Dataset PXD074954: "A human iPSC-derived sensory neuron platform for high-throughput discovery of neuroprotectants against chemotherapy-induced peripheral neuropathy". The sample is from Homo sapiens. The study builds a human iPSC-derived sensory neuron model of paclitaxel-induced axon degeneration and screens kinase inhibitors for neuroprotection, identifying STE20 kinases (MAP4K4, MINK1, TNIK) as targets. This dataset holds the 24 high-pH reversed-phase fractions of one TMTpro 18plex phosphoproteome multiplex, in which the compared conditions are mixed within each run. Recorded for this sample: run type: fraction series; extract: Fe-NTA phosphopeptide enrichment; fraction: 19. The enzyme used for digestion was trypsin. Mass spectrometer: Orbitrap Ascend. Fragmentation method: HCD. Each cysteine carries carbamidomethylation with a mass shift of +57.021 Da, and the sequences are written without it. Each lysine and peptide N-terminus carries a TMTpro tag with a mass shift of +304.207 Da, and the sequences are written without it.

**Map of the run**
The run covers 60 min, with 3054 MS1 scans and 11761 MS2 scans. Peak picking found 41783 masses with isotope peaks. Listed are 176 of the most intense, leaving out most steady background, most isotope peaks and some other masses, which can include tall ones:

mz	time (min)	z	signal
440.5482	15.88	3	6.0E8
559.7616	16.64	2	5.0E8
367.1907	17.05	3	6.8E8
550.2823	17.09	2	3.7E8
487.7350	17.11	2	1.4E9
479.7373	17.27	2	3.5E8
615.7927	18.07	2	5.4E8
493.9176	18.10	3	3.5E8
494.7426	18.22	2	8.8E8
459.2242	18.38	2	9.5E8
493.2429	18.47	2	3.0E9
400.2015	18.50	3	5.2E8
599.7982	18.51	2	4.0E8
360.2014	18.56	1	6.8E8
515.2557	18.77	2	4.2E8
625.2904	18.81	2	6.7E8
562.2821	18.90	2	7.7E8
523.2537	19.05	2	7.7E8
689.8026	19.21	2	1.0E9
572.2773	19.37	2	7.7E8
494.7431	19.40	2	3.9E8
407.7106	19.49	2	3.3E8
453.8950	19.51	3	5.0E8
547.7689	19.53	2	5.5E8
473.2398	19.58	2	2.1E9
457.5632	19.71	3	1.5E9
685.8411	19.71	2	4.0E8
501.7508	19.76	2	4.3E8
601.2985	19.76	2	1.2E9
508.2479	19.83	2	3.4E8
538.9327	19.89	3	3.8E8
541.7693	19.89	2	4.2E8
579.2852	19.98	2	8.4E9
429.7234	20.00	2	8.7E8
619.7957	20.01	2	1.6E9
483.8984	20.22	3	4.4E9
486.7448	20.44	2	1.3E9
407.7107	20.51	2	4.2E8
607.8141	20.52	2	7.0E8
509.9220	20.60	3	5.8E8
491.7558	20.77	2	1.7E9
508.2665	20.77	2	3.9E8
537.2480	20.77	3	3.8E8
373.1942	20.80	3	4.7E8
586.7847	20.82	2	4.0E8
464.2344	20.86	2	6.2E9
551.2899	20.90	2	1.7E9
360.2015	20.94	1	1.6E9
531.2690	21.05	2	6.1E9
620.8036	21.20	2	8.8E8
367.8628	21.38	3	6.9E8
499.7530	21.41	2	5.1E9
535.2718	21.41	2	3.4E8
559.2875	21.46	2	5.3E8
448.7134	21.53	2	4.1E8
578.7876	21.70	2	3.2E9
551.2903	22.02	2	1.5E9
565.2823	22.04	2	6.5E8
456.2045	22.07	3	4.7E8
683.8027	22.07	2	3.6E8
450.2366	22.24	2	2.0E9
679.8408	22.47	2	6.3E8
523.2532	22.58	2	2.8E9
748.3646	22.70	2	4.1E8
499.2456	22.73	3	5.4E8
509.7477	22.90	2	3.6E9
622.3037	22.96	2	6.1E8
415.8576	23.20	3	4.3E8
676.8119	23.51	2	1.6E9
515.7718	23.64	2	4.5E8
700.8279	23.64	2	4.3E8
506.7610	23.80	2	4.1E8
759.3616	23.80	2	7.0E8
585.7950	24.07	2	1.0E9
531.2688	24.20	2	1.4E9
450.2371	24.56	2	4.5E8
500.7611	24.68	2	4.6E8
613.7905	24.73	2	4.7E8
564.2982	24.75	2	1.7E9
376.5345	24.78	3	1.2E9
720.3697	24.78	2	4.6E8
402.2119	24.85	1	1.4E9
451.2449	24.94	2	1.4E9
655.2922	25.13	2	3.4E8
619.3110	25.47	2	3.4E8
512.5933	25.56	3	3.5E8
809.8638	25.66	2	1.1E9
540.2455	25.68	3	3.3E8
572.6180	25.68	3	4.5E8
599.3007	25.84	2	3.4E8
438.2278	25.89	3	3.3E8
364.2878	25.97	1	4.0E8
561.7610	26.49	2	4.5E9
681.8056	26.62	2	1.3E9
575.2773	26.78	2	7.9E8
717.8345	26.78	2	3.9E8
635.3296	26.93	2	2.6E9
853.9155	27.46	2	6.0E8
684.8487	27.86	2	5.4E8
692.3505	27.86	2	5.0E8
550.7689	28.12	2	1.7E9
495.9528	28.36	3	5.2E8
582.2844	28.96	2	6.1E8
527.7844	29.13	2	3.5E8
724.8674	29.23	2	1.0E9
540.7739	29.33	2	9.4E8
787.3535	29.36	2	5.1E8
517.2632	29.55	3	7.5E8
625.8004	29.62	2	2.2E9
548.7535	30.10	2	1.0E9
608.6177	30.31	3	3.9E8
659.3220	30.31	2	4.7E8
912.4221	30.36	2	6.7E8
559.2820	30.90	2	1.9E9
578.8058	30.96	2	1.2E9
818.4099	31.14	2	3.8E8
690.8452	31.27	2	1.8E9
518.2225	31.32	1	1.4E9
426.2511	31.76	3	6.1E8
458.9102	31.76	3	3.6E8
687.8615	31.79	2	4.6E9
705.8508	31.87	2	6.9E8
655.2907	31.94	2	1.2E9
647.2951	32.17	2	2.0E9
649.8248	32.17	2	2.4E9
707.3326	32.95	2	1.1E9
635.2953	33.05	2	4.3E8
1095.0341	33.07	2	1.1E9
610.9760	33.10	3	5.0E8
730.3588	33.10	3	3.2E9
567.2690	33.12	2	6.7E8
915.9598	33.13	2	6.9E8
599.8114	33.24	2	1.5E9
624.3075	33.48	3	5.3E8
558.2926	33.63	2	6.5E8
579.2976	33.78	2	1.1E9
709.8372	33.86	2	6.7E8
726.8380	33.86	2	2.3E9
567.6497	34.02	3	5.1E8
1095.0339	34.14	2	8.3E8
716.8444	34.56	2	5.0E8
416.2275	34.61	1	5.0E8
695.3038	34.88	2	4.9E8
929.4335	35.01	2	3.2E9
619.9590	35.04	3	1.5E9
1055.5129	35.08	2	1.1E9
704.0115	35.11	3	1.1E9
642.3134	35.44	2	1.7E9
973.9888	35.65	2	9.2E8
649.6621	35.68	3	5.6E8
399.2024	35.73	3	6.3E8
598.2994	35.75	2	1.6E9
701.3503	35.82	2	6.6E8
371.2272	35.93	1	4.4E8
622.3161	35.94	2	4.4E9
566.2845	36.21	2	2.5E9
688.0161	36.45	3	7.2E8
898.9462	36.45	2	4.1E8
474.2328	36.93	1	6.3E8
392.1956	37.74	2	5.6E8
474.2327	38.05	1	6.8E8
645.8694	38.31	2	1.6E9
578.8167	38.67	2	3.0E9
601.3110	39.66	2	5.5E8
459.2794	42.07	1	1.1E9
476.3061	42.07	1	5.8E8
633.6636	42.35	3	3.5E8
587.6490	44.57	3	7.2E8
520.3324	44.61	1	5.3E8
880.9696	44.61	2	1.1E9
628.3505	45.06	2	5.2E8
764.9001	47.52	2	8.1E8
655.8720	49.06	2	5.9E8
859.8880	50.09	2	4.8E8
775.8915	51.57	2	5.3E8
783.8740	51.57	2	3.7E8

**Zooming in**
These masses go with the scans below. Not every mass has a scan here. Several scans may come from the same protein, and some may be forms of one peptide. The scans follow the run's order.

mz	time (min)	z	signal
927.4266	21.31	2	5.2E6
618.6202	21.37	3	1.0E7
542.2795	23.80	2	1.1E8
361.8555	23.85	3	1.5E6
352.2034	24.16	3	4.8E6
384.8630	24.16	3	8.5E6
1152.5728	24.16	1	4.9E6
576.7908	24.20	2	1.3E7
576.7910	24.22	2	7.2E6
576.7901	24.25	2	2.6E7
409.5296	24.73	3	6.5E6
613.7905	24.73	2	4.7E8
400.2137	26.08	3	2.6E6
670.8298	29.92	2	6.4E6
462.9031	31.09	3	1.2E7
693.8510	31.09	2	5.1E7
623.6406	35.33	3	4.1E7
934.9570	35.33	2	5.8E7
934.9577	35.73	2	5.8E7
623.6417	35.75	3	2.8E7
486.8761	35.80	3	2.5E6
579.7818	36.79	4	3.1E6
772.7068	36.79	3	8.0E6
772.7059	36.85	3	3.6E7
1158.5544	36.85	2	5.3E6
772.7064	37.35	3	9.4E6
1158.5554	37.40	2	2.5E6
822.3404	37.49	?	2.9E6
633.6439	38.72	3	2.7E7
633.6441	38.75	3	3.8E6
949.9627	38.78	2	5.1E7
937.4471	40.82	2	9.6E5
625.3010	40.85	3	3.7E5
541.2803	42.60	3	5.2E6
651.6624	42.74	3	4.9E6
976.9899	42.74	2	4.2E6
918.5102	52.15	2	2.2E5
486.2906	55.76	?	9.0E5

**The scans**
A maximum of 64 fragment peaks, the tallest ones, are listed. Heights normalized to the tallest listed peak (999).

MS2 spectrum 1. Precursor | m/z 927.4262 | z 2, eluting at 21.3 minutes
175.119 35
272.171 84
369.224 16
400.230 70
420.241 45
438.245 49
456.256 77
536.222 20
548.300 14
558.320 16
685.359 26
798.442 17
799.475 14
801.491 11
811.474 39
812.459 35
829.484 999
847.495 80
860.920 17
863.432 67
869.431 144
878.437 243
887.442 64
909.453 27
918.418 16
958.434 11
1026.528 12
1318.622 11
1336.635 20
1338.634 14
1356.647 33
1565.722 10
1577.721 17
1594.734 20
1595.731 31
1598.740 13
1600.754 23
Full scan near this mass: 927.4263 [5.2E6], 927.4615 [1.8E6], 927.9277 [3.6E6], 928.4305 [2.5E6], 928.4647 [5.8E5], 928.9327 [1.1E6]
What each peak is: [(175.119, "y1+"), (400.230, "y3+"), (420.241, "b1+"), (548.300, "b2+"), (685.359, "b3+"), (798.442, "b4+"), (1026.528, "b6+"), (958.434, "y9-H3PO4+"), (1336.635, "y12-H3PO4+"), (1356.647, "b10-H3PO4+"), (878.437, "parent-H3PO4++"), (918.418, "parent-H2O++")]
First choice: DQHLNNSSSS[+79.9663]PQR
Match probability: 60%
Next best: DQHLNNSS[+79.9663]SSPQR (confidence 15%); DQHLNNS[+79.9663]SSSPQR (confidence 15%); DQHLNNSSS[+79.9663]SPQR (confidence 10%)
Positional isomers that this scan does not fully resolve.
From: Pericentriolar material 1 protein (PCM1, Q15154)

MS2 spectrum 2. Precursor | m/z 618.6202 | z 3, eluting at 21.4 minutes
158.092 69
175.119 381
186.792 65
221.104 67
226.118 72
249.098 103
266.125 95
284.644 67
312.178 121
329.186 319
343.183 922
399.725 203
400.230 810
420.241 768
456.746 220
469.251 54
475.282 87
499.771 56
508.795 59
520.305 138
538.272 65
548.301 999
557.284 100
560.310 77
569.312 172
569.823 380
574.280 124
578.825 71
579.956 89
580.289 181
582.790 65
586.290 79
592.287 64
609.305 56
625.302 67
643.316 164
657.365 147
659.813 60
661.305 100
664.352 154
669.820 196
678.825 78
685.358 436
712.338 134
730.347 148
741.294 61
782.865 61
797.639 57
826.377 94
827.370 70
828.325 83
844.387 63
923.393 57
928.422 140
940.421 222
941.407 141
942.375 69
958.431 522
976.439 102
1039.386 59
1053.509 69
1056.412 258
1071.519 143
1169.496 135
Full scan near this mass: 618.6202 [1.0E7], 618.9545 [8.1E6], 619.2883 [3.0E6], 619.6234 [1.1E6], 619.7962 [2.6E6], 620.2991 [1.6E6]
What each peak is: [(175.119, "y1+"), (400.230, "y3+"), (741.294, "y6+"), (828.325, "y7+"), (942.375, "y8+"), (1056.412, "y9+"), (1169.496, "y10+"), (420.241, "b1+"), (548.301, "b2+"), (685.358, "b3+"), (343.183, "b3++"), (399.725, "b4++"), (456.746, "b5++"), (557.284, "b7++"), (158.092, "y1-NH3+"), (469.251, "y4-H3PO4+"), (643.316, "y6-H3PO4+"), (730.347, "y7-H3PO4+"), (844.387, "y8-H3PO4+"), (958.431, "y9-H3PO4+"), (1039.386, "y9-NH3+"), (1071.519, "y10-H3PO4+"), (592.287, "b8-NH3++"), (678.825, "b10-H3PO4++"), (520.305, "a2+"), (657.365, "a3+"), (226.118, "internal-PQ"), (266.125, "internal-QH")]
First choice: DQHLNNSSSS[+79.9663]PQR
Match probability: 95%
From: Pericentriolar material 1 protein (PCM1, Q15154)

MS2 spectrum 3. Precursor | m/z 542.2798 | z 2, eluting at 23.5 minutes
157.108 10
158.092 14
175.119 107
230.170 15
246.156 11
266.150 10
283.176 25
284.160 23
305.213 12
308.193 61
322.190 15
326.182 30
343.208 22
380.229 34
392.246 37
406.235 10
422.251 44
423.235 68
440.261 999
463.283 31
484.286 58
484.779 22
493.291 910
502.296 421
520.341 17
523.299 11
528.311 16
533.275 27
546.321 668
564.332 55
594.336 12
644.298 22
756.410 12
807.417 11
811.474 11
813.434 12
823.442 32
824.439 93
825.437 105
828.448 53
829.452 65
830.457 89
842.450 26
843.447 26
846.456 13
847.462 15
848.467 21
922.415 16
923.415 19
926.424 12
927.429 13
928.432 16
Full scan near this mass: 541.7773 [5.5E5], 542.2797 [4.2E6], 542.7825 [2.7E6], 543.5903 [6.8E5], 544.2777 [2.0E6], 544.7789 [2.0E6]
What each peak is: [(175.119, "y1+"), (246.156, "y2+"), (343.208, "y3+"), (440.261, "y4+"), (392.246, "b1+"), (463.283, "b2+"), (644.298, "b3+"), (157.108, "y1-H2O+"), (158.092, "y1-NH3+"), (326.182, "y3-NH3+"), (422.251, "y4-H2O+"), (423.235, "y4-NH3+"), (523.299, "y5-H3PO4+"), (594.336, "y6-H3PO4+"), (546.321, "b3-H3PO4+"), (493.291, "parent-H3PO4++"), (533.275, "parent-H2O++"), (266.150, "internal-PPA"), (305.213, "cleaved tag")]
First choice: SAT[+79.9663]PPAR
Match probability: 99%
From: Adenomatous polyposis coli protein 2 (APC2, O95996) (or a close relative)

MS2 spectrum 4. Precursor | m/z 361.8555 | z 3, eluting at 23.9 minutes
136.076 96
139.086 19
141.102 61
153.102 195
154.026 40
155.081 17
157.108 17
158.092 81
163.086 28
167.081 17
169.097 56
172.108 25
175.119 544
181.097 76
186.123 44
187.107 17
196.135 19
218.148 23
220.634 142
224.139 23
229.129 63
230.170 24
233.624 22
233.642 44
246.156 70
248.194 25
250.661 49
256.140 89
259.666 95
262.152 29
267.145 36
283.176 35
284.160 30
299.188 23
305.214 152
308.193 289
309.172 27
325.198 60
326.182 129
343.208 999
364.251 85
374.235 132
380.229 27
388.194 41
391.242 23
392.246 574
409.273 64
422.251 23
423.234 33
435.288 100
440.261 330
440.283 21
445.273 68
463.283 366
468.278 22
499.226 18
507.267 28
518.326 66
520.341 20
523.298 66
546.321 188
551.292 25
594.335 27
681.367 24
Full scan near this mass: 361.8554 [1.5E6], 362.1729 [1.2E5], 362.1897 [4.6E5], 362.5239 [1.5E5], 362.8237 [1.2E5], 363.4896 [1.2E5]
The same neutral mass as scan 3, at another charge and at about the same time. Recurring here: scan 3's b1+, b2+, y1+, y2+, y3+ and y4+.
What each peak is: [(175.119, "y1+"), (246.156, "y2+"), (343.208, "y3+"), (172.108, "y3++"), (440.261, "y4+"), (220.634, "y4++"), (392.246, "b1+"), (463.283, "b2+"), (157.108, "y1-H2O+"), (158.092, "y1-NH3+"), (229.129, "y2-NH3+"), (325.198, "y3-H2O+"), (326.182, "y3-NH3+"), (422.251, "y4-H2O+"), (423.234, "y4-NH3+"), (523.298, "y5-H3PO4+"), (262.152, "y5-H3PO4++"), (594.335, "y6-H3PO4+"), (445.273, "b2-H2O+"), (546.321, "b3-H3PO4+"), (364.251, "a1+"), (435.288, "a2+"), (141.102, "internal-PA-CO"), (169.097, "internal-PA"), (305.214, "cleaved tag")]
First choice: SAT[+79.9663]PPAR
Match probability: 99%
From: Adenomatous polyposis coli protein 2 (APC2, O95996) (or a close relative)

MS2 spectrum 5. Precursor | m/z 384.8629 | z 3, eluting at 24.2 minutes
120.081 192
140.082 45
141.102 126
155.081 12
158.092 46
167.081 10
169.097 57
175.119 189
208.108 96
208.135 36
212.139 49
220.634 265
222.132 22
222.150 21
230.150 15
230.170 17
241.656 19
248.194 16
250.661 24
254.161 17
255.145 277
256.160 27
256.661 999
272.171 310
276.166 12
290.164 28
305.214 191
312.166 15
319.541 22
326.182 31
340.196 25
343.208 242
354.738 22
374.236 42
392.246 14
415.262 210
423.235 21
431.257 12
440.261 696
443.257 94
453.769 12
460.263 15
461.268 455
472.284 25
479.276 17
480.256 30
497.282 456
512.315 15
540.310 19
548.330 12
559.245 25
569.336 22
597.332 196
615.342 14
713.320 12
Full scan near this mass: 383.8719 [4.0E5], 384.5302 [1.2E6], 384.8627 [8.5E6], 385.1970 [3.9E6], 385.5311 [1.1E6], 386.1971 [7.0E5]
What each peak is: [(175.119, "y1+"), (272.171, "y2+"), (343.208, "y3+"), (440.261, "y4+"), (220.634, "y4++"), (497.282, "y5+"), (392.246, "b1+"), (559.245, "b2+"), (713.320, "b4+"), (158.092, "y1-NH3+"), (254.161, "y2-H2O+"), (255.145, "y2-NH3+"), (326.182, "y3-NH3+"), (423.235, "y4-NH3+"), (480.256, "y5-NH3+"), (461.268, "b2-H3PO4+"), (615.342, "b4-H3PO4+"), (141.102, "internal-PA-CO"), (155.081, "internal-PG"), (169.097, "internal-PA"), (305.214, "cleaved tag")]
First choice: SS[+79.9663]PGPAPR
Match probability: 95%
Next best: S[+79.9663]SPGPAPR (confidence 5%)
Positional isomers that this scan does not fully resolve.
From: Transmembrane protein 245 (TMEM245, Q9H330)

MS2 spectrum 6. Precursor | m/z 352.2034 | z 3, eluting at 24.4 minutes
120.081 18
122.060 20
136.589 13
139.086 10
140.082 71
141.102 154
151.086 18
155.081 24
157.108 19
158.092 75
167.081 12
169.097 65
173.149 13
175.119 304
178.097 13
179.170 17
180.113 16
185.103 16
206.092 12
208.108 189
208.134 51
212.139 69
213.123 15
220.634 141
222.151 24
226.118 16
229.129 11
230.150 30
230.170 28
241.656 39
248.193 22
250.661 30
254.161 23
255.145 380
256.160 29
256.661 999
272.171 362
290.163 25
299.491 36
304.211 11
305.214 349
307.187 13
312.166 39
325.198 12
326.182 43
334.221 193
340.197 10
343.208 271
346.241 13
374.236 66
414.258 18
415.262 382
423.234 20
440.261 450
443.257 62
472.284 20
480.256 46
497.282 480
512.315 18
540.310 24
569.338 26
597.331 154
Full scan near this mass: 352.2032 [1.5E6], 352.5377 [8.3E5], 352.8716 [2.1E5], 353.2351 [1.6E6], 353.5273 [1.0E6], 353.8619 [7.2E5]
Compared with scan 5, this peptide measures about 97.98 Da lighter. Recurring here: that scan's y1+, y2+, y3+, y4+, y4++ and y5+.
What each peak is: [(175.119, "y1+"), (272.171, "y2+"), (136.589, "y2++"), (343.208, "y3+"), (440.261, "y4+"), (220.634, "y4++"), (497.282, "y5+"), (374.236, "b1+"), (157.108, "y1-H2O+"), (158.092, "y1-NH3+"), (254.161, "y2-H2O+"), (255.145, "y2-NH3+"), (325.198, "y3-H2O+"), (326.182, "y3-NH3+"), (423.234, "y4-NH3+"), (480.256, "y5-NH3+"), (443.257, "b2-H2O+"), (540.310, "b3-H2O+"), (597.331, "b4-H2O+"), (346.241, "a1+"), (141.102, "internal-PA-CO"), (155.081, "internal-PG"), (169.097, "internal-PA"), (226.118, "internal-GPA"), (305.214, "cleaved tag")]
First choice: S[-18.0106]SPGPAPR
Match probability: 70%
Next best: SS[-18.0106]PGPAPR (confidence 15%)
Positional isomers that this scan does not fully resolve.
From: Transmembrane protein 245 (TMEM245, Q9H330)

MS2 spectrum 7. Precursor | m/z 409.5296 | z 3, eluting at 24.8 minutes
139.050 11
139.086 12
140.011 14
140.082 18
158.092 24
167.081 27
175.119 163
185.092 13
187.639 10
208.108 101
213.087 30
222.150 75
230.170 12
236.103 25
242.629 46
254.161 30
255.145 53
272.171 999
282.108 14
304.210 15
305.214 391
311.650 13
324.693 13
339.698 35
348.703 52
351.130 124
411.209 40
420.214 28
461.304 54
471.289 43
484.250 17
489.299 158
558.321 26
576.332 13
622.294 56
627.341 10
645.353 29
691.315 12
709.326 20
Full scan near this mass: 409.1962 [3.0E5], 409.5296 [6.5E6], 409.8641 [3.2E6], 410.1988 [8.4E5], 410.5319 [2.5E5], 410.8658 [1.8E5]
What each peak is: [(175.119, "y1+"), (272.171, "y2+"), (484.250, "y4+"), (242.629, "y4++"), (489.299, "b2+"), (576.332, "b3+"), (158.092, "y1-NH3+"), (254.161, "y2-H2O+"), (255.145, "y2-NH3+"), (471.289, "b2-H2O+"), (558.321, "b3-H2O+"), (645.353, "b4-H3PO4+"), (461.304, "a2+"), (185.092, "internal-PD-CO"), (213.087, "internal-PD"), (305.214, "cleaved tag")]
First choice: PSSS[+79.9663]PDPR
Match probability: 98%
From: Death-inducer obliterator 1 (DIDO1, Q9BTC0)

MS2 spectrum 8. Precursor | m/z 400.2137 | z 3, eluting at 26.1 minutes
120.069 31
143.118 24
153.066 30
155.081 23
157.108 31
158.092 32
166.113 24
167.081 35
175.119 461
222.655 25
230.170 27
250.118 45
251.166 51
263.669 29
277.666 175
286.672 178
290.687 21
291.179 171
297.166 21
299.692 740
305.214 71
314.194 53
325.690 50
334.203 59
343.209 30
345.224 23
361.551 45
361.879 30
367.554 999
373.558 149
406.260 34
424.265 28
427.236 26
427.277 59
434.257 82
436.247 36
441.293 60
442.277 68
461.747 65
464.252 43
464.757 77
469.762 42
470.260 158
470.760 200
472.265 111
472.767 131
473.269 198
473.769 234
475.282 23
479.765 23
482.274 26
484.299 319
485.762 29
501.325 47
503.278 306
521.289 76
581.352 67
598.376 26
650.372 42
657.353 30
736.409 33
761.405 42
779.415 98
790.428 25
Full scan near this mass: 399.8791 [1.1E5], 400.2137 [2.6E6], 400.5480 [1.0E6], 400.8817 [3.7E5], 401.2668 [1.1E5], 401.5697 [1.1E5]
What each peak is: [(175.119, "y1+"), (166.113, "y2++"), (222.655, "y3++"), (501.325, "y4+"), (251.166, "y4++"), (598.376, "y5+"), (299.692, "y5++"), (434.257, "b1+"), (157.108, "y1-H2O+"), (158.092, "y1-NH3+"), (314.194, "y2-NH3+"), (427.277, "y3-NH3+"), (484.299, "y4-NH3+"), (581.352, "y5-NH3+"), (291.179, "y5-NH3++"), (334.203, "y6-H3PO4++"), (503.278, "b2-H3PO4+"), (657.353, "b4-H3PO4+"), (406.260, "a1+"), (367.554, "parent-H3PO4+++"), (155.081, "internal-PG"), (424.265, "internal-PGLR"), (305.214, "cleaved tag")]
First choice: ES[+79.9663]PGLRR
Match probability: 99%
From: Adenomatous polyposis coli protein 2 (APC2, O95996)

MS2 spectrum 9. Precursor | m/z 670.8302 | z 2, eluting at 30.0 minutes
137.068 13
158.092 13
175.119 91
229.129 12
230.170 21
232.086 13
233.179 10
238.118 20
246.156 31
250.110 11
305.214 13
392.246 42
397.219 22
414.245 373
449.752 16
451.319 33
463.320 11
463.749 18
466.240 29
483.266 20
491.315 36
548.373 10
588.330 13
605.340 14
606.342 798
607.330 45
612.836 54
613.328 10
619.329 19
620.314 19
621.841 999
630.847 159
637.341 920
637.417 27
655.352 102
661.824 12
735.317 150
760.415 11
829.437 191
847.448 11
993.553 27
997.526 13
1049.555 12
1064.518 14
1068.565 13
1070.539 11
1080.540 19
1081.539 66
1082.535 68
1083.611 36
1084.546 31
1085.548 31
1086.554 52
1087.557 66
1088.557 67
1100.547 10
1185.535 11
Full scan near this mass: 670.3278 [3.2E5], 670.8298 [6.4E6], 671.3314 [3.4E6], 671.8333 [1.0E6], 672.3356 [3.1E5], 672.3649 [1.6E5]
What each peak is: [(175.119, "y1+"), (246.156, "y2+"), (414.245, "y4+"), (735.317, "y7+"), (392.246, "b1+"), (491.315, "b2+"), (606.342, "b3+"), (760.415, "b5+"), (158.092, "y1-NH3+"), (229.129, "y2-NH3+"), (397.219, "y4-NH3+"), (483.266, "y5-H3PO4+"), (637.341, "y7-H3PO4+"), (588.330, "b3-H2O+"), (829.437, "b6-H3PO4+"), (997.526, "b8-H3PO4+"), (1068.565, "b9-H3PO4+"), (463.320, "a2+"), (621.841, "parent-H3PO4++"), (661.824, "parent-H2O++"), (305.214, "cleaved tag")]
First choice: SVDPGS[+79.9663]PAAR
Match probability: 99%
From: a variant or close relative of Adenomatous polyposis coli protein 2 (APC2, O95996)

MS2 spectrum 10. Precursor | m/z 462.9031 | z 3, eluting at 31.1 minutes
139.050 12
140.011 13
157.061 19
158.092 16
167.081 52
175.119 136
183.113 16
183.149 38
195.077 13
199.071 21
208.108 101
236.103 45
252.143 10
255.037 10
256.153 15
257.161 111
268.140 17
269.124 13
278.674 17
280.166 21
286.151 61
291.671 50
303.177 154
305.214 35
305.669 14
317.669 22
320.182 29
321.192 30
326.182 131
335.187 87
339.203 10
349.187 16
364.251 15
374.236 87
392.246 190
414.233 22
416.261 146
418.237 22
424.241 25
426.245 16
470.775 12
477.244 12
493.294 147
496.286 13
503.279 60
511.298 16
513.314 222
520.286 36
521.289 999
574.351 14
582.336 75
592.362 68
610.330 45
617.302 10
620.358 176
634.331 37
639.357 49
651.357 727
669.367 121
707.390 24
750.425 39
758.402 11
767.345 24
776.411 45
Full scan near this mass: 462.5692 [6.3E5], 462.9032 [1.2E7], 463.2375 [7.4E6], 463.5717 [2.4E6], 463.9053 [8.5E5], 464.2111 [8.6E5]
What each peak is: [(175.119, "y1+"), (303.177, "y2+"), (416.261, "y3+"), (513.314, "y4+"), (257.161, "y4++"), (767.345, "y6+"), (392.246, "b1+"), (521.289, "b2+"), (620.358, "b3+"), (707.390, "b4+"), (158.092, "y1-NH3+"), (286.151, "y2-NH3+"), (496.286, "y4-NH3+"), (582.336, "y5-H3PO4+"), (291.671, "y5-H3PO4++"), (669.367, "y6-H3PO4+"), (335.187, "y6-H3PO4++"), (503.279, "b2-H2O+"), (776.411, "b5-H3PO4+"), (364.251, "a1+"), (493.294, "a2+"), (592.362, "a3+"), (255.037, "internal-SS[+79.9663]"), (339.203, "internal-PIQ"), (305.214, "cleaved tag")]
First choice: SEVSS[+79.9663]PIQR
Match probability: 99%
From: Pleckstrin homology domain-containing family A member 5 (PLEKHA5, Q9HAU0)

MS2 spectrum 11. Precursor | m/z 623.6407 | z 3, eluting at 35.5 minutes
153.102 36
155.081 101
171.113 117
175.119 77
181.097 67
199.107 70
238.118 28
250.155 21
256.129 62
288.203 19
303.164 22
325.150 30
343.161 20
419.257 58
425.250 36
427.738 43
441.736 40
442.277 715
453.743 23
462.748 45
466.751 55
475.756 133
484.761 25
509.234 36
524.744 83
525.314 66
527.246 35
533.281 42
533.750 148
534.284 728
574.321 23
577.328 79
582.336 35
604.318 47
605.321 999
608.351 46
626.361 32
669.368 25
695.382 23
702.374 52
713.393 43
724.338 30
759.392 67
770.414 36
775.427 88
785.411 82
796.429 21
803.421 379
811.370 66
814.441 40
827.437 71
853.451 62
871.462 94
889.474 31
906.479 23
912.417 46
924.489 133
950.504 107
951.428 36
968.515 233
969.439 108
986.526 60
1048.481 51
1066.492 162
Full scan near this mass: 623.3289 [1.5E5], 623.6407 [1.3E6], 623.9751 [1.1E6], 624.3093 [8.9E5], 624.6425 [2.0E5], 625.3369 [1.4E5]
What each peak is: [(175.119, "y1+"), (288.203, "y2+"), (442.277, "y4+"), (724.338, "y6+"), (811.370, "y7+"), (912.417, "y8+"), (969.439, "y9+"), (1066.492, "y10+"), (533.750, "y10++"), (419.257, "b1+"), (534.284, "b2+"), (605.321, "b3+"), (702.374, "b4+"), (803.421, "b5+"), (425.250, "y4-NH3+"), (525.314, "y5-H3PO4+"), (626.361, "y6-H3PO4+"), (713.393, "y7-H3PO4+"), (814.441, "y8-H3PO4+"), (871.462, "y9-H3PO4+"), (951.428, "y9-H2O+"), (968.515, "y10-H3PO4+"), (1048.481, "y10-H2O+"), (484.761, "y10-H3PO4++"), (524.744, "y10-H2O++"), (785.411, "b5-H2O+"), (577.328, "a3+"), (775.427, "a5+"), (155.081, "internal-PG"), (171.113, "internal-GL"), (181.097, "internal-PT-H2O"), (199.107, "internal-PT"), (238.118, "internal-TPG-H2O"), (256.129, "internal-TPG"), (343.161, "internal-PGTS")]
First choice: NDAPTPGTSTT[+79.9663]PGLR
Match probability: 95%
From: Transducin-like enhancer protein 3 (TLE3, Q04726)

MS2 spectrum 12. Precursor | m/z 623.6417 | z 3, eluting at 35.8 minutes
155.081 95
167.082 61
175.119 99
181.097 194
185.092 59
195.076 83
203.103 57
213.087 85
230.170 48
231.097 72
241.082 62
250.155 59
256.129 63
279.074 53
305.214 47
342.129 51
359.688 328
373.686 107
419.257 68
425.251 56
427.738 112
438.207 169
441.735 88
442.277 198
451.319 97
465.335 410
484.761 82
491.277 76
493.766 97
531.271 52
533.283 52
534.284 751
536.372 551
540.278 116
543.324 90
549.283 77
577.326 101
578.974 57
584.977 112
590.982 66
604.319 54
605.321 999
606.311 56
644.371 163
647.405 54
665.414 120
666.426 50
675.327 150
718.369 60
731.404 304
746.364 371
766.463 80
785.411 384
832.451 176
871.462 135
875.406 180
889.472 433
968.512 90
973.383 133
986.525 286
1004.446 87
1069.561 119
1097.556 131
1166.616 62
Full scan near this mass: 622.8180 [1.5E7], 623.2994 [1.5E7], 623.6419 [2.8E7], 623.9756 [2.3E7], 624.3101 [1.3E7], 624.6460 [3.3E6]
Same precursor as scan 11 and at about the same time. A modification may sit on another residue here, which would move the fragments between the two sites. Shared peaks include that scan's b1+, b2+, b3+, y1+ and y4+.
What each peak is: [(175.119, "y1+"), (442.277, "y4+"), (543.324, "y5+"), (644.371, "y6+"), (731.404, "y7+"), (832.451, "y8+"), (889.472, "y9+"), (986.525, "y10+"), (493.766, "y10++"), (419.257, "b1+"), (534.284, "b2+"), (605.321, "b3+"), (425.251, "y4-NH3+"), (871.462, "y9-H2O+"), (968.512, "y10-H2O+"), (484.761, "y10-H2O++"), (1069.561, "y11-H3PO4+"), (1166.616, "y12-H3PO4+"), (785.411, "b5-H3PO4+"), (577.326, "a3+"), (590.982, "parent-H3PO4+++"), (155.081, "internal-PG"), (185.092, "internal-TT-H2O"), (203.103, "internal-TT"), (256.129, "internal-PGT"), (279.074, "internal-PT[+79.9663]"), (305.214, "cleaved tag")]
First choice: NDAPT[+79.9663]PGTSTTPGLR
Match probability: 99%
From: Transducin-like enhancer protein 3 (TLE3, Q04726)

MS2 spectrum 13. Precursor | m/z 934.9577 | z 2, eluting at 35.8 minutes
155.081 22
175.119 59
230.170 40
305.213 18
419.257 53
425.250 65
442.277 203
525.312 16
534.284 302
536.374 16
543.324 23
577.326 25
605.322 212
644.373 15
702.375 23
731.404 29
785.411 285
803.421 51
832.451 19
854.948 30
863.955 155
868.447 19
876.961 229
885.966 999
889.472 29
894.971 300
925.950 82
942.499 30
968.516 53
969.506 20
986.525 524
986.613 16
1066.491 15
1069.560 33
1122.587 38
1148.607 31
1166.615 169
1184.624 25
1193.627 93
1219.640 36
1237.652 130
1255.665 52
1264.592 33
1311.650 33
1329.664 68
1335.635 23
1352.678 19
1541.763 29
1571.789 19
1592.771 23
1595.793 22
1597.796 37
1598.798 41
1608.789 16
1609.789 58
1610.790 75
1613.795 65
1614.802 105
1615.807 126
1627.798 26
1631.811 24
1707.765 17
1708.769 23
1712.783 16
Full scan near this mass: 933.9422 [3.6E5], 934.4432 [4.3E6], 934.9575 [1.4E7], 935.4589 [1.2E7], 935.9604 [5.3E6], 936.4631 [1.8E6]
The same neutral mass as scan 11, at another charge and at about the same time. A modification may sit on another residue here, which would move the fragments between the two sites. Shared peaks include scan 11's b1+, b2+, b3+, b4+, y1+ and y4+.
What each peak is: [(175.119, "y1+"), (442.277, "y4+"), (543.324, "y5+"), (644.373, "y6+"), (731.404, "y7+"), (832.451, "y8+"), (889.472, "y9+"), (986.525, "y10+"), (1264.592, "y12+"), (1335.635, "y13+"), (419.257, "b1+"), (534.284, "b2+"), (605.322, "b3+"), (702.375, "b4+"), (425.250, "y4-NH3+"), (525.312, "y5-H2O+"), (968.516, "y10-H2O+"), (969.506, "y10-NH3+"), (1069.560, "y11-H3PO4+"), (1166.615, "y12-H3PO4+"), (1237.652, "y13-H3PO4+"), (1352.678, "y14-H3PO4+"), (785.411, "b5-H3PO4+"), (1329.664, "b11-H3PO4+"), (577.326, "a3+"), (885.966, "parent-H3PO4++"), (925.950, "parent-H2O++"), (155.081, "internal-PG"), (305.213, "cleaved tag")]
First choice: NDAPT[+79.9663]PGTSTTPGLR
Match probability: 99%
From: Transducin-like enhancer protein 3 (TLE3, Q04726)

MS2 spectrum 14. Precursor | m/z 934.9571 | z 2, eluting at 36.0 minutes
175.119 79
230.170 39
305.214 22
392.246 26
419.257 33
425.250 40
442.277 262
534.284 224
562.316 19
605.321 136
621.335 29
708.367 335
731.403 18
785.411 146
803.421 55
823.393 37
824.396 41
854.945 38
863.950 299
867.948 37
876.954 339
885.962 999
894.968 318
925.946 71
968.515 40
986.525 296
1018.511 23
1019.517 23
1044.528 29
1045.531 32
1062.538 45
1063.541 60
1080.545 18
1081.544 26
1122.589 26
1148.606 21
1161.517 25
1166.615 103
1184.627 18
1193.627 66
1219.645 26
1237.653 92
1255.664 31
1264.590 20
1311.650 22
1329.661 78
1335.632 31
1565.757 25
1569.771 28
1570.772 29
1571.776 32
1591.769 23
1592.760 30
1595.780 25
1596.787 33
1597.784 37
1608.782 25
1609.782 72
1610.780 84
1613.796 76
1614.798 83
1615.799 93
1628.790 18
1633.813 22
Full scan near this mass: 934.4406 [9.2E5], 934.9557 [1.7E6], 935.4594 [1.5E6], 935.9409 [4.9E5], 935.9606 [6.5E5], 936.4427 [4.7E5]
Same neutral mass as scan 11, at another charge and at about the same time. A modification may sit on another residue here, which would move the fragments between the two sites. Shared peaks include that scan's b1+, b2+, b3+, y1+ and y4+.
What each peak is: [(175.119, "y1+"), (442.277, "y4+"), (731.403, "y7+"), (986.525, "y10+"), (1264.590, "y12+"), (1335.632, "y13+"), (419.257, "b1+"), (534.284, "b2+"), (605.321, "b3+"), (425.250, "y4-NH3+"), (968.515, "y10-H2O+"), (1166.615, "y12-H3PO4+"), (1237.653, "y13-H3PO4+"), (785.411, "b5-H3PO4+"), (1329.661, "b11-H3PO4+"), (885.962, "parent-H3PO4++"), (925.946, "parent-H2O++"), (305.214, "cleaved tag")]
First choice: NDAPT[+79.9663]PGTSTTPGLR
Match probability: 85%
Next best: NDAPTPGT[+79.9663]STTPGLR (confidence 10%)
Positional isomers that this scan does not fully resolve.
From: Transducin-like enhancer protein 3 (TLE3, Q04726)

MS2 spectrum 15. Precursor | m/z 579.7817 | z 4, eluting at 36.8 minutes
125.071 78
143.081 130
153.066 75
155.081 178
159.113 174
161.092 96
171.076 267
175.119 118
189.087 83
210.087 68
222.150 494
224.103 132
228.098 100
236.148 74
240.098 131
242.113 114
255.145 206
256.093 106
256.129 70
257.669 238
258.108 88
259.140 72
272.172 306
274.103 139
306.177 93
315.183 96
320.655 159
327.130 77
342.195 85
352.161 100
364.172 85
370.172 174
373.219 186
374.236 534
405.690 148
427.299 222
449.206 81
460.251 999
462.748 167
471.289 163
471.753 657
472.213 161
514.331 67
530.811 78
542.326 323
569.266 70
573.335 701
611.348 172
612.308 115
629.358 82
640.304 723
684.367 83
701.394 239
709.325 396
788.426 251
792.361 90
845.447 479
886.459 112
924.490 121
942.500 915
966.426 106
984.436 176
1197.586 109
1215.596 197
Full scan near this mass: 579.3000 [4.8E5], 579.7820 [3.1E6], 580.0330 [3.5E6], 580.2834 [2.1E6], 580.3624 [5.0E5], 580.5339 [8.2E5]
What each peak is: [(175.119, "y1+"), (272.172, "y2+"), (373.219, "y3+"), (460.251, "y4+"), (573.335, "y5+"), (701.394, "y6+"), (788.426, "y7+"), (845.447, "y8+"), (942.500, "y9+"), (471.753, "y9++"), (1215.596, "y12+"), (472.213, "b1+"), (569.266, "b2+"), (640.304, "b3+"), (255.145, "y2-NH3+"), (684.367, "y6-NH3+"), (342.195, "y6-H2O++"), (924.490, "y9-H2O+"), (462.748, "y9-H2O++"), (1197.586, "y12-H2O+"), (471.289, "b2-H3PO4+"), (542.326, "b3-H3PO4+"), (629.358, "b4-H3PO4+"), (709.325, "b4-H2O+"), (984.436, "b7-H2O+"), (612.308, "a3+"), (155.081, "internal-PG"), (161.092, "internal-ST-CO"), (171.076, "internal-ST-H2O"), (189.087, "internal-ST"), (224.103, "internal-PGS-H2O"), (242.113, "internal-PGS"), (256.093, "internal-N[+0.9840]GT-H2O"), (256.129, "internal-PAS"), (274.103, "internal-N[+0.9840]GT"), (370.172, "internal-PGSQ")]
First choice: S[+79.9663]PASTSSVN[+0.9840]GTPGSQLSTPR
Match probability: 90%
From: Serine/threonine-protein kinase DCLK1 (DCLK1, O15075)

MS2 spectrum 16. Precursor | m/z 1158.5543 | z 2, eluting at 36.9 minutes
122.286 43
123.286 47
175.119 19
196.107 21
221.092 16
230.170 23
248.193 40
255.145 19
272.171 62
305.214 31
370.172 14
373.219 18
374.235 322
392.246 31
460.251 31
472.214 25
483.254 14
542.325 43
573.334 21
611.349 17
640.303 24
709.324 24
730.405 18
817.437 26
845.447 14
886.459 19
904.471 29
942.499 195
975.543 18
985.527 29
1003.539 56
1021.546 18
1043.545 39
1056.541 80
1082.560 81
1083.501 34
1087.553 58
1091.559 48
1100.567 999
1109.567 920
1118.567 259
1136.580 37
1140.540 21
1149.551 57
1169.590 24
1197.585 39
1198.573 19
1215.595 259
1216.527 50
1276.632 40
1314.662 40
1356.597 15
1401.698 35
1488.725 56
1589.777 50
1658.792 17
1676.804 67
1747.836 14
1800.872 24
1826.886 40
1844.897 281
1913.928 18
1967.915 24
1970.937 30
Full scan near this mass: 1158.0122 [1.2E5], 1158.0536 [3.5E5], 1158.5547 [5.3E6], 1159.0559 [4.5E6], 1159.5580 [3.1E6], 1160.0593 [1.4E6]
Same neutral mass as scan 15, at another charge and at about the same time. A modification may sit on another residue here, which would move the fragments between the two sites. Recurring here: that scan's y1+, y2+, y3+, y4+, y5+, y8+, y9+ and y12+.
What each peak is: [(175.119, "y1+"), (272.171, "y2+"), (373.219, "y3+"), (460.251, "y4+"), (573.334, "y5+"), (845.447, "y8+"), (942.499, "y9+"), (1043.545, "y10+"), (1100.567, "y11+"), (1215.595, "y12+"), (1314.662, "y13+"), (1401.698, "y14+"), (392.246, "b1+"), (255.145, "y2-NH3+"), (1082.560, "y11-H2O+"), (1197.585, "y12-H2O+"), (1198.573, "y12-NH3+"), (1658.792, "y17-H3PO4+"), (1826.886, "y19-H3PO4+"), (542.325, "b3-H2O+"), (730.405, "b5-H2O+"), (817.437, "b6-H3PO4+"), (904.471, "b7-H3PO4+"), (1003.539, "b8-H3PO4+"), (1083.501, "b8-H2O+"), (1118.567, "b9-H3PO4+"), (1276.632, "b11-H3PO4+"), (1356.597, "b11-H2O+"), (1109.567, "parent-H3PO4++"), (1149.551, "parent-H2O++"), (370.172, "internal-PGSQ"), (483.254, "internal-PGSQL"), (305.214, "cleaved tag")]
First choice: SPASTS[+79.9663]SVN[+0.9840]GTPGSQLSTPR
Match probability: 90%
From: Serine/threonine-protein kinase DCLK1 (DCLK1, O15075)

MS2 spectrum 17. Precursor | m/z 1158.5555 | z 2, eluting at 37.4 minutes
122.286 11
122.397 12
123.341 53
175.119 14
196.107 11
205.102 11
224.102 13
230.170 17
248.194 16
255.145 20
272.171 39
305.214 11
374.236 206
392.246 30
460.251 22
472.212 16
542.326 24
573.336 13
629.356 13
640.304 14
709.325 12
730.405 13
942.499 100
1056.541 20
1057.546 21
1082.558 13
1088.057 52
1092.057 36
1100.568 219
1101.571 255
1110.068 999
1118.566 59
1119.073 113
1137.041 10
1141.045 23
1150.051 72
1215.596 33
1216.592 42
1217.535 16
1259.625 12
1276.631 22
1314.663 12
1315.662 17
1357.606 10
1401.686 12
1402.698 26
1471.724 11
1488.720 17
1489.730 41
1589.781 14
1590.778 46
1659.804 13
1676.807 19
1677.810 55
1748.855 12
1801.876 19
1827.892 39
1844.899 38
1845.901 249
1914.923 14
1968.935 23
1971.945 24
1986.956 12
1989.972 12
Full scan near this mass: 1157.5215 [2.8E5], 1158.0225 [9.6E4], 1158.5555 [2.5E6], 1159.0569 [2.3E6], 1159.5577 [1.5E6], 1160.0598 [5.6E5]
The same neutral mass as scan 15, at another charge. A modification may sit on another residue here, which would move the fragments between the two sites. Recurring here: scan 15's y1+, y2+, y4+, y5+, y9+ and y12+.
What each peak is: [(175.119, "y1+"), (272.171, "y2+"), (460.251, "y4+"), (573.336, "y5+"), (942.499, "y9+"), (1100.568, "y11+"), (1215.596, "y12+"), (1314.663, "y13+"), (1401.686, "y14+"), (392.246, "b1+"), (255.145, "y2-NH3+"), (1082.558, "y11-H2O+"), (542.326, "b3-H2O+"), (629.356, "b4-H2O+"), (730.405, "b5-H2O+"), (1118.566, "b9-H3PO4+"), (1276.631, "b11-H3PO4+"), (1845.901, "b17-H3PO4+"), (1150.051, "parent-NH3++"), (305.214, "cleaved tag"), (1101.571, "y11+ iso1"), (1216.592, "y12+ iso1"), (1315.662, "y13+ iso1")]
First choice: SPASTS[+79.9663]SVN[+0.9840]GTPGSQLSTPR
Match probability: 90%
From: Serine/threonine-protein kinase DCLK1 (DCLK1, O15075)

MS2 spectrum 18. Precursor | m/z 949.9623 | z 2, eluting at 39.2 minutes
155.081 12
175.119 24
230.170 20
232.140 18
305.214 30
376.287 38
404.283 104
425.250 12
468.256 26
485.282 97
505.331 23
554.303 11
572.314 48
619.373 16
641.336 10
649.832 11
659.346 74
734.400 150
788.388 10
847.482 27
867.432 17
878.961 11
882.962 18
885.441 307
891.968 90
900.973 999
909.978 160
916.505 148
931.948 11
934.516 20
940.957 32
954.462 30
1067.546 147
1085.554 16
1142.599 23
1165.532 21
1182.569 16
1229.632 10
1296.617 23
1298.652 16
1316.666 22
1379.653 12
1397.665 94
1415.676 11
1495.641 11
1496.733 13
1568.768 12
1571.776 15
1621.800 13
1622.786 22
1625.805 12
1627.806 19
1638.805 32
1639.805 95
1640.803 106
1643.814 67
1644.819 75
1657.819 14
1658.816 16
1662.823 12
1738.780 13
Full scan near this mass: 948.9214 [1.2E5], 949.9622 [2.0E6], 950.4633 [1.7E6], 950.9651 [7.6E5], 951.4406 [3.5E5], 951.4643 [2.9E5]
What each peak is: [(175.119, "y1+"), (232.140, "y2+"), (485.282, "y5+"), (572.314, "y6+"), (659.346, "y7+"), (788.388, "y8+"), (885.441, "y9+"), (1165.532, "y11+"), (1495.641, "y14+"), (404.283, "b1+"), (505.331, "b2+"), (619.373, "b3+"), (734.400, "b4+"), (847.482, "b5+"), (468.256, "y5-NH3+"), (554.303, "y6-H2O+"), (641.336, "y7-H2O+"), (867.432, "y9-H2O+"), (954.462, "y10-H3PO4+"), (1067.546, "y11-H3PO4+"), (1182.569, "y12-H3PO4+"), (1296.617, "y13-H3PO4+"), (1397.665, "y14-H3PO4+"), (916.505, "b6-H3PO4+"), (1142.599, "b8-H3PO4+"), (1229.632, "b9-H3PO4+"), (1316.666, "b10-H3PO4+"), (376.287, "a1+"), (900.973, "parent-H3PO4++"), (940.957, "parent-H2O++"), (155.081, "internal-PG"), (305.214, "cleaved tag")]
First choice: VTNDIS[+79.9663]PESSPGVGR
Match probability: 99%
From: Pericentriolar material 1 protein (PCM1, Q15154)

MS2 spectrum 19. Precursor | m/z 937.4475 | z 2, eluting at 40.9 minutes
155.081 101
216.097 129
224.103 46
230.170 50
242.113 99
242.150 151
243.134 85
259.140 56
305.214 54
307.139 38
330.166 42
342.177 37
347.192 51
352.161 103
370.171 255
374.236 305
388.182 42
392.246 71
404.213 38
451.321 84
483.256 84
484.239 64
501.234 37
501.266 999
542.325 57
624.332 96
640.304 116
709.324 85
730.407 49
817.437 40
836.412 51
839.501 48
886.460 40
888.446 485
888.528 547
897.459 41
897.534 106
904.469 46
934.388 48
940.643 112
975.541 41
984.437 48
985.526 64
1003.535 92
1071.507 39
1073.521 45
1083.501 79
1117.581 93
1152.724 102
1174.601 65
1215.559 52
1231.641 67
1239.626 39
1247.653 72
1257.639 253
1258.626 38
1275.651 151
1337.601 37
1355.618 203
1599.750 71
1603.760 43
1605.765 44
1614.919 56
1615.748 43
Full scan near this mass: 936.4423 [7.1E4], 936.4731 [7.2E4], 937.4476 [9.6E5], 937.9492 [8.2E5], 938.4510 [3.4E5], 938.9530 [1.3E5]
What each peak is: [(347.192, "y3+"), (404.213, "y4+"), (501.266, "y5+"), (640.304, "b3+"), (1215.559, "b9+"), (242.150, "y2-H2O+"), (243.134, "y2-NH3+"), (330.166, "y3-NH3+"), (483.256, "y5-H2O+"), (484.239, "y5-NH3+"), (542.325, "b3-H3PO4+"), (709.324, "b4-H2O+"), (730.407, "b5-H3PO4+"), (817.437, "b6-H3PO4+"), (904.469, "b7-H3PO4+"), (984.437, "b7-H2O+"), (1003.535, "b8-H3PO4+"), (1083.501, "b8-H2O+"), (1117.581, "b9-H3PO4+"), (1174.601, "b10-H3PO4+"), (1275.651, "b11-H3PO4+"), (1355.618, "b11-H2O+"), (888.446, "parent-H3PO4++"), (155.081, "internal-PG"), (216.097, "internal-SQ"), (224.103, "internal-PGS-H2O"), (242.113, "internal-PGS"), (370.171, "internal-NGTP"), (388.182, "internal-SSVN"), (305.214, "cleaved tag")]
First choice: S[+79.9663]PASTSSVNGTPGSQL
Match probability: 98%
From: Serine/threonine-protein kinase DCLK1 (DCLK1, O15075)

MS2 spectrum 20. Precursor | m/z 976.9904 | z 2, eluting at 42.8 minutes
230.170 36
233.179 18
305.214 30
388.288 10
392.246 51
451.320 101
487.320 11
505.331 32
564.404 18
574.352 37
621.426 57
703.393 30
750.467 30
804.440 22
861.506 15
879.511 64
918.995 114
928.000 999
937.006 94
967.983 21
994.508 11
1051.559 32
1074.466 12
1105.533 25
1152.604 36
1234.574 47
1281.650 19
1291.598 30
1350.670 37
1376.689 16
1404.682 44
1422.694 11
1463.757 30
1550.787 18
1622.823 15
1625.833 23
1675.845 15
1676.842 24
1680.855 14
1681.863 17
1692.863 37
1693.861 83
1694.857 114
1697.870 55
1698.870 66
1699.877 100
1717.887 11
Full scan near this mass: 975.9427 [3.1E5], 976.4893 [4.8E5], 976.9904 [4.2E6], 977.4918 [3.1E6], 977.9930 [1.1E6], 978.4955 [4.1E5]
What each peak is: [(451.320, "y1+"), (564.404, "y2+"), (621.426, "y3+"), (750.467, "y4+"), (879.511, "y5+"), (1051.559, "y7+"), (1152.604, "y8+"), (1281.650, "y9+"), (392.246, "b1+"), (505.331, "b2+"), (1074.466, "b7+"), (861.506, "y5-H2O+"), (1350.670, "y10-H3PO4+"), (1463.757, "y11-H3PO4+"), (487.320, "b2-H2O+"), (574.352, "b3-H3PO4+"), (703.393, "b4-H3PO4+"), (804.440, "b5-H3PO4+"), (1105.533, "b8-H3PO4+"), (1234.574, "b9-H3PO4+"), (1291.598, "b10-H3PO4+"), (1404.682, "b11-H3PO4+"), (928.000, "parent-H3PO4++"), (967.983, "parent-H2O++"), (305.214, "cleaved tag")]
First choice: SIS[+79.9663]ETGDEEGLK
Match probability: 99%
From: Bromodomain and PHD finger-containing protein 3 (BRPF3, Q9ULD4)

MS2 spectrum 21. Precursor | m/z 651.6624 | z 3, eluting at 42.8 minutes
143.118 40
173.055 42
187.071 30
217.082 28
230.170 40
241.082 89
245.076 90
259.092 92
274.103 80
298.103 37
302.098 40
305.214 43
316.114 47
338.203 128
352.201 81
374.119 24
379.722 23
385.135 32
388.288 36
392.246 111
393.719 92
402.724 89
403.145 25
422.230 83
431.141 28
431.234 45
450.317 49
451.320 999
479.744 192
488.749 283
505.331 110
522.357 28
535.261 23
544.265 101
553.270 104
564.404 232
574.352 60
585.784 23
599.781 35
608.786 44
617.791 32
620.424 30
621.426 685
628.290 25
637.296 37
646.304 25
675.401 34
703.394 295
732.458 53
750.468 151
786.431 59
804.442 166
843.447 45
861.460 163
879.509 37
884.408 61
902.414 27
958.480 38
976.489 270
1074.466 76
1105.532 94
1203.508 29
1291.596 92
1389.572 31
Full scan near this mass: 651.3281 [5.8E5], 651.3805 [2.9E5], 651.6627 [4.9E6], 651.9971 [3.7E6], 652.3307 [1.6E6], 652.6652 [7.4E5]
The same neutral mass as scan 20, in a different charge state and at about the same time. The peaks in common include that scan's b1+, b2+, b7+, y1+, y2+, y3+, y4+ and y5+.
What each peak is: [(451.320, "y1+"), (564.404, "y2+"), (621.426, "y3+"), (750.468, "y4+"), (879.509, "y5+"), (392.246, "b1+"), (505.331, "b2+"), (902.414, "b5+"), (1074.466, "b7+"), (1203.508, "b8+"), (1389.572, "b10+"), (732.458, "y4-H2O+"), (574.352, "b3-H3PO4+"), (703.394, "b4-H3PO4+"), (804.442, "b5-H3PO4+"), (884.408, "b5-H2O+"), (861.460, "b6-H3PO4+"), (976.489, "b7-H3PO4+"), (1105.532, "b8-H3PO4+"), (1291.596, "b10-H3PO4+"), (173.055, "internal-GD"), (187.071, "internal-EG"), (217.082, "internal-DE-CO"), (241.082, "internal-EE-H2O"), (245.076, "internal-DE"), (259.092, "internal-EE"), (274.103, "internal-TGD"), (298.103, "internal-EEG-H2O"), (302.098, "internal-GDE"), (316.114, "internal-EEG"), (374.119, "internal-DEE"), (403.145, "internal-ETGD"), (431.141, "internal-GDEE"), (305.214, "cleaved tag")]
First choice: SIS[+79.9663]ETGDEEGLK
Match probability: 99%
From: Bromodomain and PHD finger-containing protein 3 (BRPF3, Q9ULD4)

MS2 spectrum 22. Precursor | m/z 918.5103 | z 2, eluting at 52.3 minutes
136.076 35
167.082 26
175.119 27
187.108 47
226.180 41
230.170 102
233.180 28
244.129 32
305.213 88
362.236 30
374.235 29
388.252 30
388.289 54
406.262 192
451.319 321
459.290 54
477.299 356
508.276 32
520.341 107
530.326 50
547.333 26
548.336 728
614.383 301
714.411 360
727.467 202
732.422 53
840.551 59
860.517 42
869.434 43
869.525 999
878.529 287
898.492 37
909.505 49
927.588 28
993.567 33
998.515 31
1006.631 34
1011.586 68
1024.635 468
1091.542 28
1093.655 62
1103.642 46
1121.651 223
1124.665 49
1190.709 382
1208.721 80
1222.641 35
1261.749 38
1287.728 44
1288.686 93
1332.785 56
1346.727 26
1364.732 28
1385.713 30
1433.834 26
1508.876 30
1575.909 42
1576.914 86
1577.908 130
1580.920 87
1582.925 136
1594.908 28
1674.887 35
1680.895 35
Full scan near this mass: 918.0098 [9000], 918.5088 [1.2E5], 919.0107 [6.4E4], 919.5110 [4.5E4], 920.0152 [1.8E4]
What each peak is: [(451.319, "y1+"), (614.383, "y2+"), (727.467, "y3+"), (840.551, "y4+"), (927.588, "y5+"), (1024.635, "y6+"), (1288.686, "y8+"), (406.262, "b1+"), (477.299, "b2+"), (548.336, "b3+"), (1222.641, "b9+"), (1385.713, "b10+"), (1006.631, "y6-H2O+"), (1093.655, "y7-H3PO4+"), (547.333, "y7-H3PO4++"), (1190.709, "y8-H3PO4+"), (1261.749, "y9-H3PO4+"), (1332.785, "y10-H3PO4+"), (459.290, "b2-H2O+"), (530.326, "b3-H2O+"), (714.411, "b5-H3PO4+"), (898.492, "b7-H3PO4+"), (1011.586, "b8-H3PO4+"), (1091.542, "b8-H2O+"), (1124.665, "b9-H3PO4+"), (1287.728, "b10-H3PO4+"), (520.341, "a3+"), (869.525, "parent-H3PO4++"), (909.505, "parent-H2O++"), (136.076, "imm(Y)"), (305.213, "cleaved tag")]
First choice: TAAPS[+79.9663]PSLLYK
Match probability: 99%
From: Death-inducer obliterator 1 (DIDO1, Q9BTC0)

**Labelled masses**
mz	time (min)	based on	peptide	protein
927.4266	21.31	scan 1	DQHLNNSSSS[+79.9663]PQR (site uncertain)	PCM1
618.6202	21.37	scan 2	DQHLNNSSSS[+79.9663]PQR	PCM1
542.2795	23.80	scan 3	SAT[+79.9663]PPAR	APC2 (or a close relative)
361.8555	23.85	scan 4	SAT[+79.9663]PPAR	APC2 (or a close relative)
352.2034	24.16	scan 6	S[-18.0106]SPGPAPR (site uncertain)	TMEM245
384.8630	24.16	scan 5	SS[+79.9663]PGPAPR (site uncertain)	TMEM245
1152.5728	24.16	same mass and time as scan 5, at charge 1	SS[+79.9663]PGPAPR (site uncertain)	TMEM245
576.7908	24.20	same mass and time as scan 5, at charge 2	SS[+79.9663]PGPAPR (site uncertain)	TMEM245
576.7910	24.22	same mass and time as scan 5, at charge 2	SS[+79.9663]PGPAPR (site uncertain)	TMEM245
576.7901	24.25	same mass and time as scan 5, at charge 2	SS[+79.9663]PGPAPR (site uncertain)	TMEM245
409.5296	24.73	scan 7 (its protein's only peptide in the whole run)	PSSS[+79.9663]PDPR	DIDO1 (rests on one peptide)
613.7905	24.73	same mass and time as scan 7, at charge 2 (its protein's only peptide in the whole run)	PSSS[+79.9663]PDPR	DIDO1 (rests on one peptide)
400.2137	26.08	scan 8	ES[+79.9663]PGLRR	APC2
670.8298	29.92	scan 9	SVDPGS[+79.9663]PAAR	a variant or close relative of APC2
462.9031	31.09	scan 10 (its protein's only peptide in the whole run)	SEVSS[+79.9663]PIQR	PLEKHA5 (rests on one peptide)
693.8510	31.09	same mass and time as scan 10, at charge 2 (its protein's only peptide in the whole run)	SEVSS[+79.9663]PIQR	PLEKHA5 (rests on one peptide)
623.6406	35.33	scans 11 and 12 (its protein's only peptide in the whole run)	NDAPT[+79.9663]PGTSTTPGLR	TLE3 (rests on one peptide)
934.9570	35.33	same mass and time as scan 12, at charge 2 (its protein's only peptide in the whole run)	NDAPT[+79.9663]PGTSTTPGLR	TLE3 (rests on one peptide)
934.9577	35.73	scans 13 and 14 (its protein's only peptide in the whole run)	NDAPT[+79.9663]PGTSTTPGLR	TLE3 (rests on one peptide)
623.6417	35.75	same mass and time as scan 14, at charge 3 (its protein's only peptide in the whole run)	NDAPT[+79.9663]PGTSTTPGLR (site uncertain)	TLE3 (rests on one peptide)
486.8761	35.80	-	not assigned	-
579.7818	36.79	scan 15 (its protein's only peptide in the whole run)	S[+79.9663]PASTSSVN[+0.9840]GTPGSQLSTPR	DCLK1 (rests on one peptide)
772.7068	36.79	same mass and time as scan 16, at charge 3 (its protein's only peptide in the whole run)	SPASTS[+79.9663]SVN[+0.9840]GTPGSQLSTPR	DCLK1 (rests on one peptide)
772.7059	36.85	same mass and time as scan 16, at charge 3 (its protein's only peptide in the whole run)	SPASTS[+79.9663]SVN[+0.9840]GTPGSQLSTPR	DCLK1 (rests on one peptide)
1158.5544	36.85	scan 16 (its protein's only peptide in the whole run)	SPASTS[+79.9663]SVN[+0.9840]GTPGSQLSTPR	DCLK1 (rests on one peptide)
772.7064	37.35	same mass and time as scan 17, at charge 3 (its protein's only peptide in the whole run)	SPASTS[+79.9663]SVN[+0.9840]GTPGSQLSTPR	DCLK1 (rests on one peptide)
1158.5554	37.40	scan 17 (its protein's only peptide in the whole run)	SPASTS[+79.9663]SVN[+0.9840]GTPGSQLSTPR	DCLK1 (rests on one peptide)
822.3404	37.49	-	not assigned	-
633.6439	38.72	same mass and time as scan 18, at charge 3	VTNDIS[+79.9663]PESSPGVGR	PCM1
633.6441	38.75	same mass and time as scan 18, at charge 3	VTNDIS[+79.9663]PESSPGVGR	PCM1
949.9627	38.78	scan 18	VTNDIS[+79.9663]PESSPGVGR	PCM1
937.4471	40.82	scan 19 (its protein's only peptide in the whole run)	S[+79.9663]PASTSSVNGTPGSQL	DCLK1 (rests on one peptide)
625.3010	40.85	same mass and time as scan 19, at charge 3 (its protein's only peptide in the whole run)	S[+79.9663]PASTSSVNGTPGSQL	DCLK1 (rests on one peptide)
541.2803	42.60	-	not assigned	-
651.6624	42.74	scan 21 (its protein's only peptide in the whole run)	SIS[+79.9663]ETGDEEGLK	BRPF3 (rests on one peptide)
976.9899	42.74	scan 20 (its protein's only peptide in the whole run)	SIS[+79.9663]ETGDEEGLK	BRPF3 (rests on one peptide)
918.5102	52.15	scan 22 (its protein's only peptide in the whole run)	TAAPS[+79.9663]PSLLYK	DIDO1 (rests on one peptide)
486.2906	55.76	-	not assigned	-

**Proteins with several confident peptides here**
- Scans 1, 2 and 18: 2 peptides of Pericentriolar material 1 protein (PCM1, Q15154). These scans cover residues 60-74 and 422-434 of its 2024 residues.
- Scans 3, 4, 8 and 9: 3 peptides of Adenomatous polyposis coli protein 2 (APC2, O95996) or of its close relatives.
- Scans 7 and 22: 2 peptides of Death-inducer obliterator 1 (DIDO1, Q9BTC0). These scans cover residues 519-529 and 1016-1023 of its 2240 residues.
- Scans 15, 16, 17 and 19: 2 peptides of Serine/threonine-protein kinase DCLK1 (DCLK1, O15075). These scans cover residues 307-326 of its 740 residues.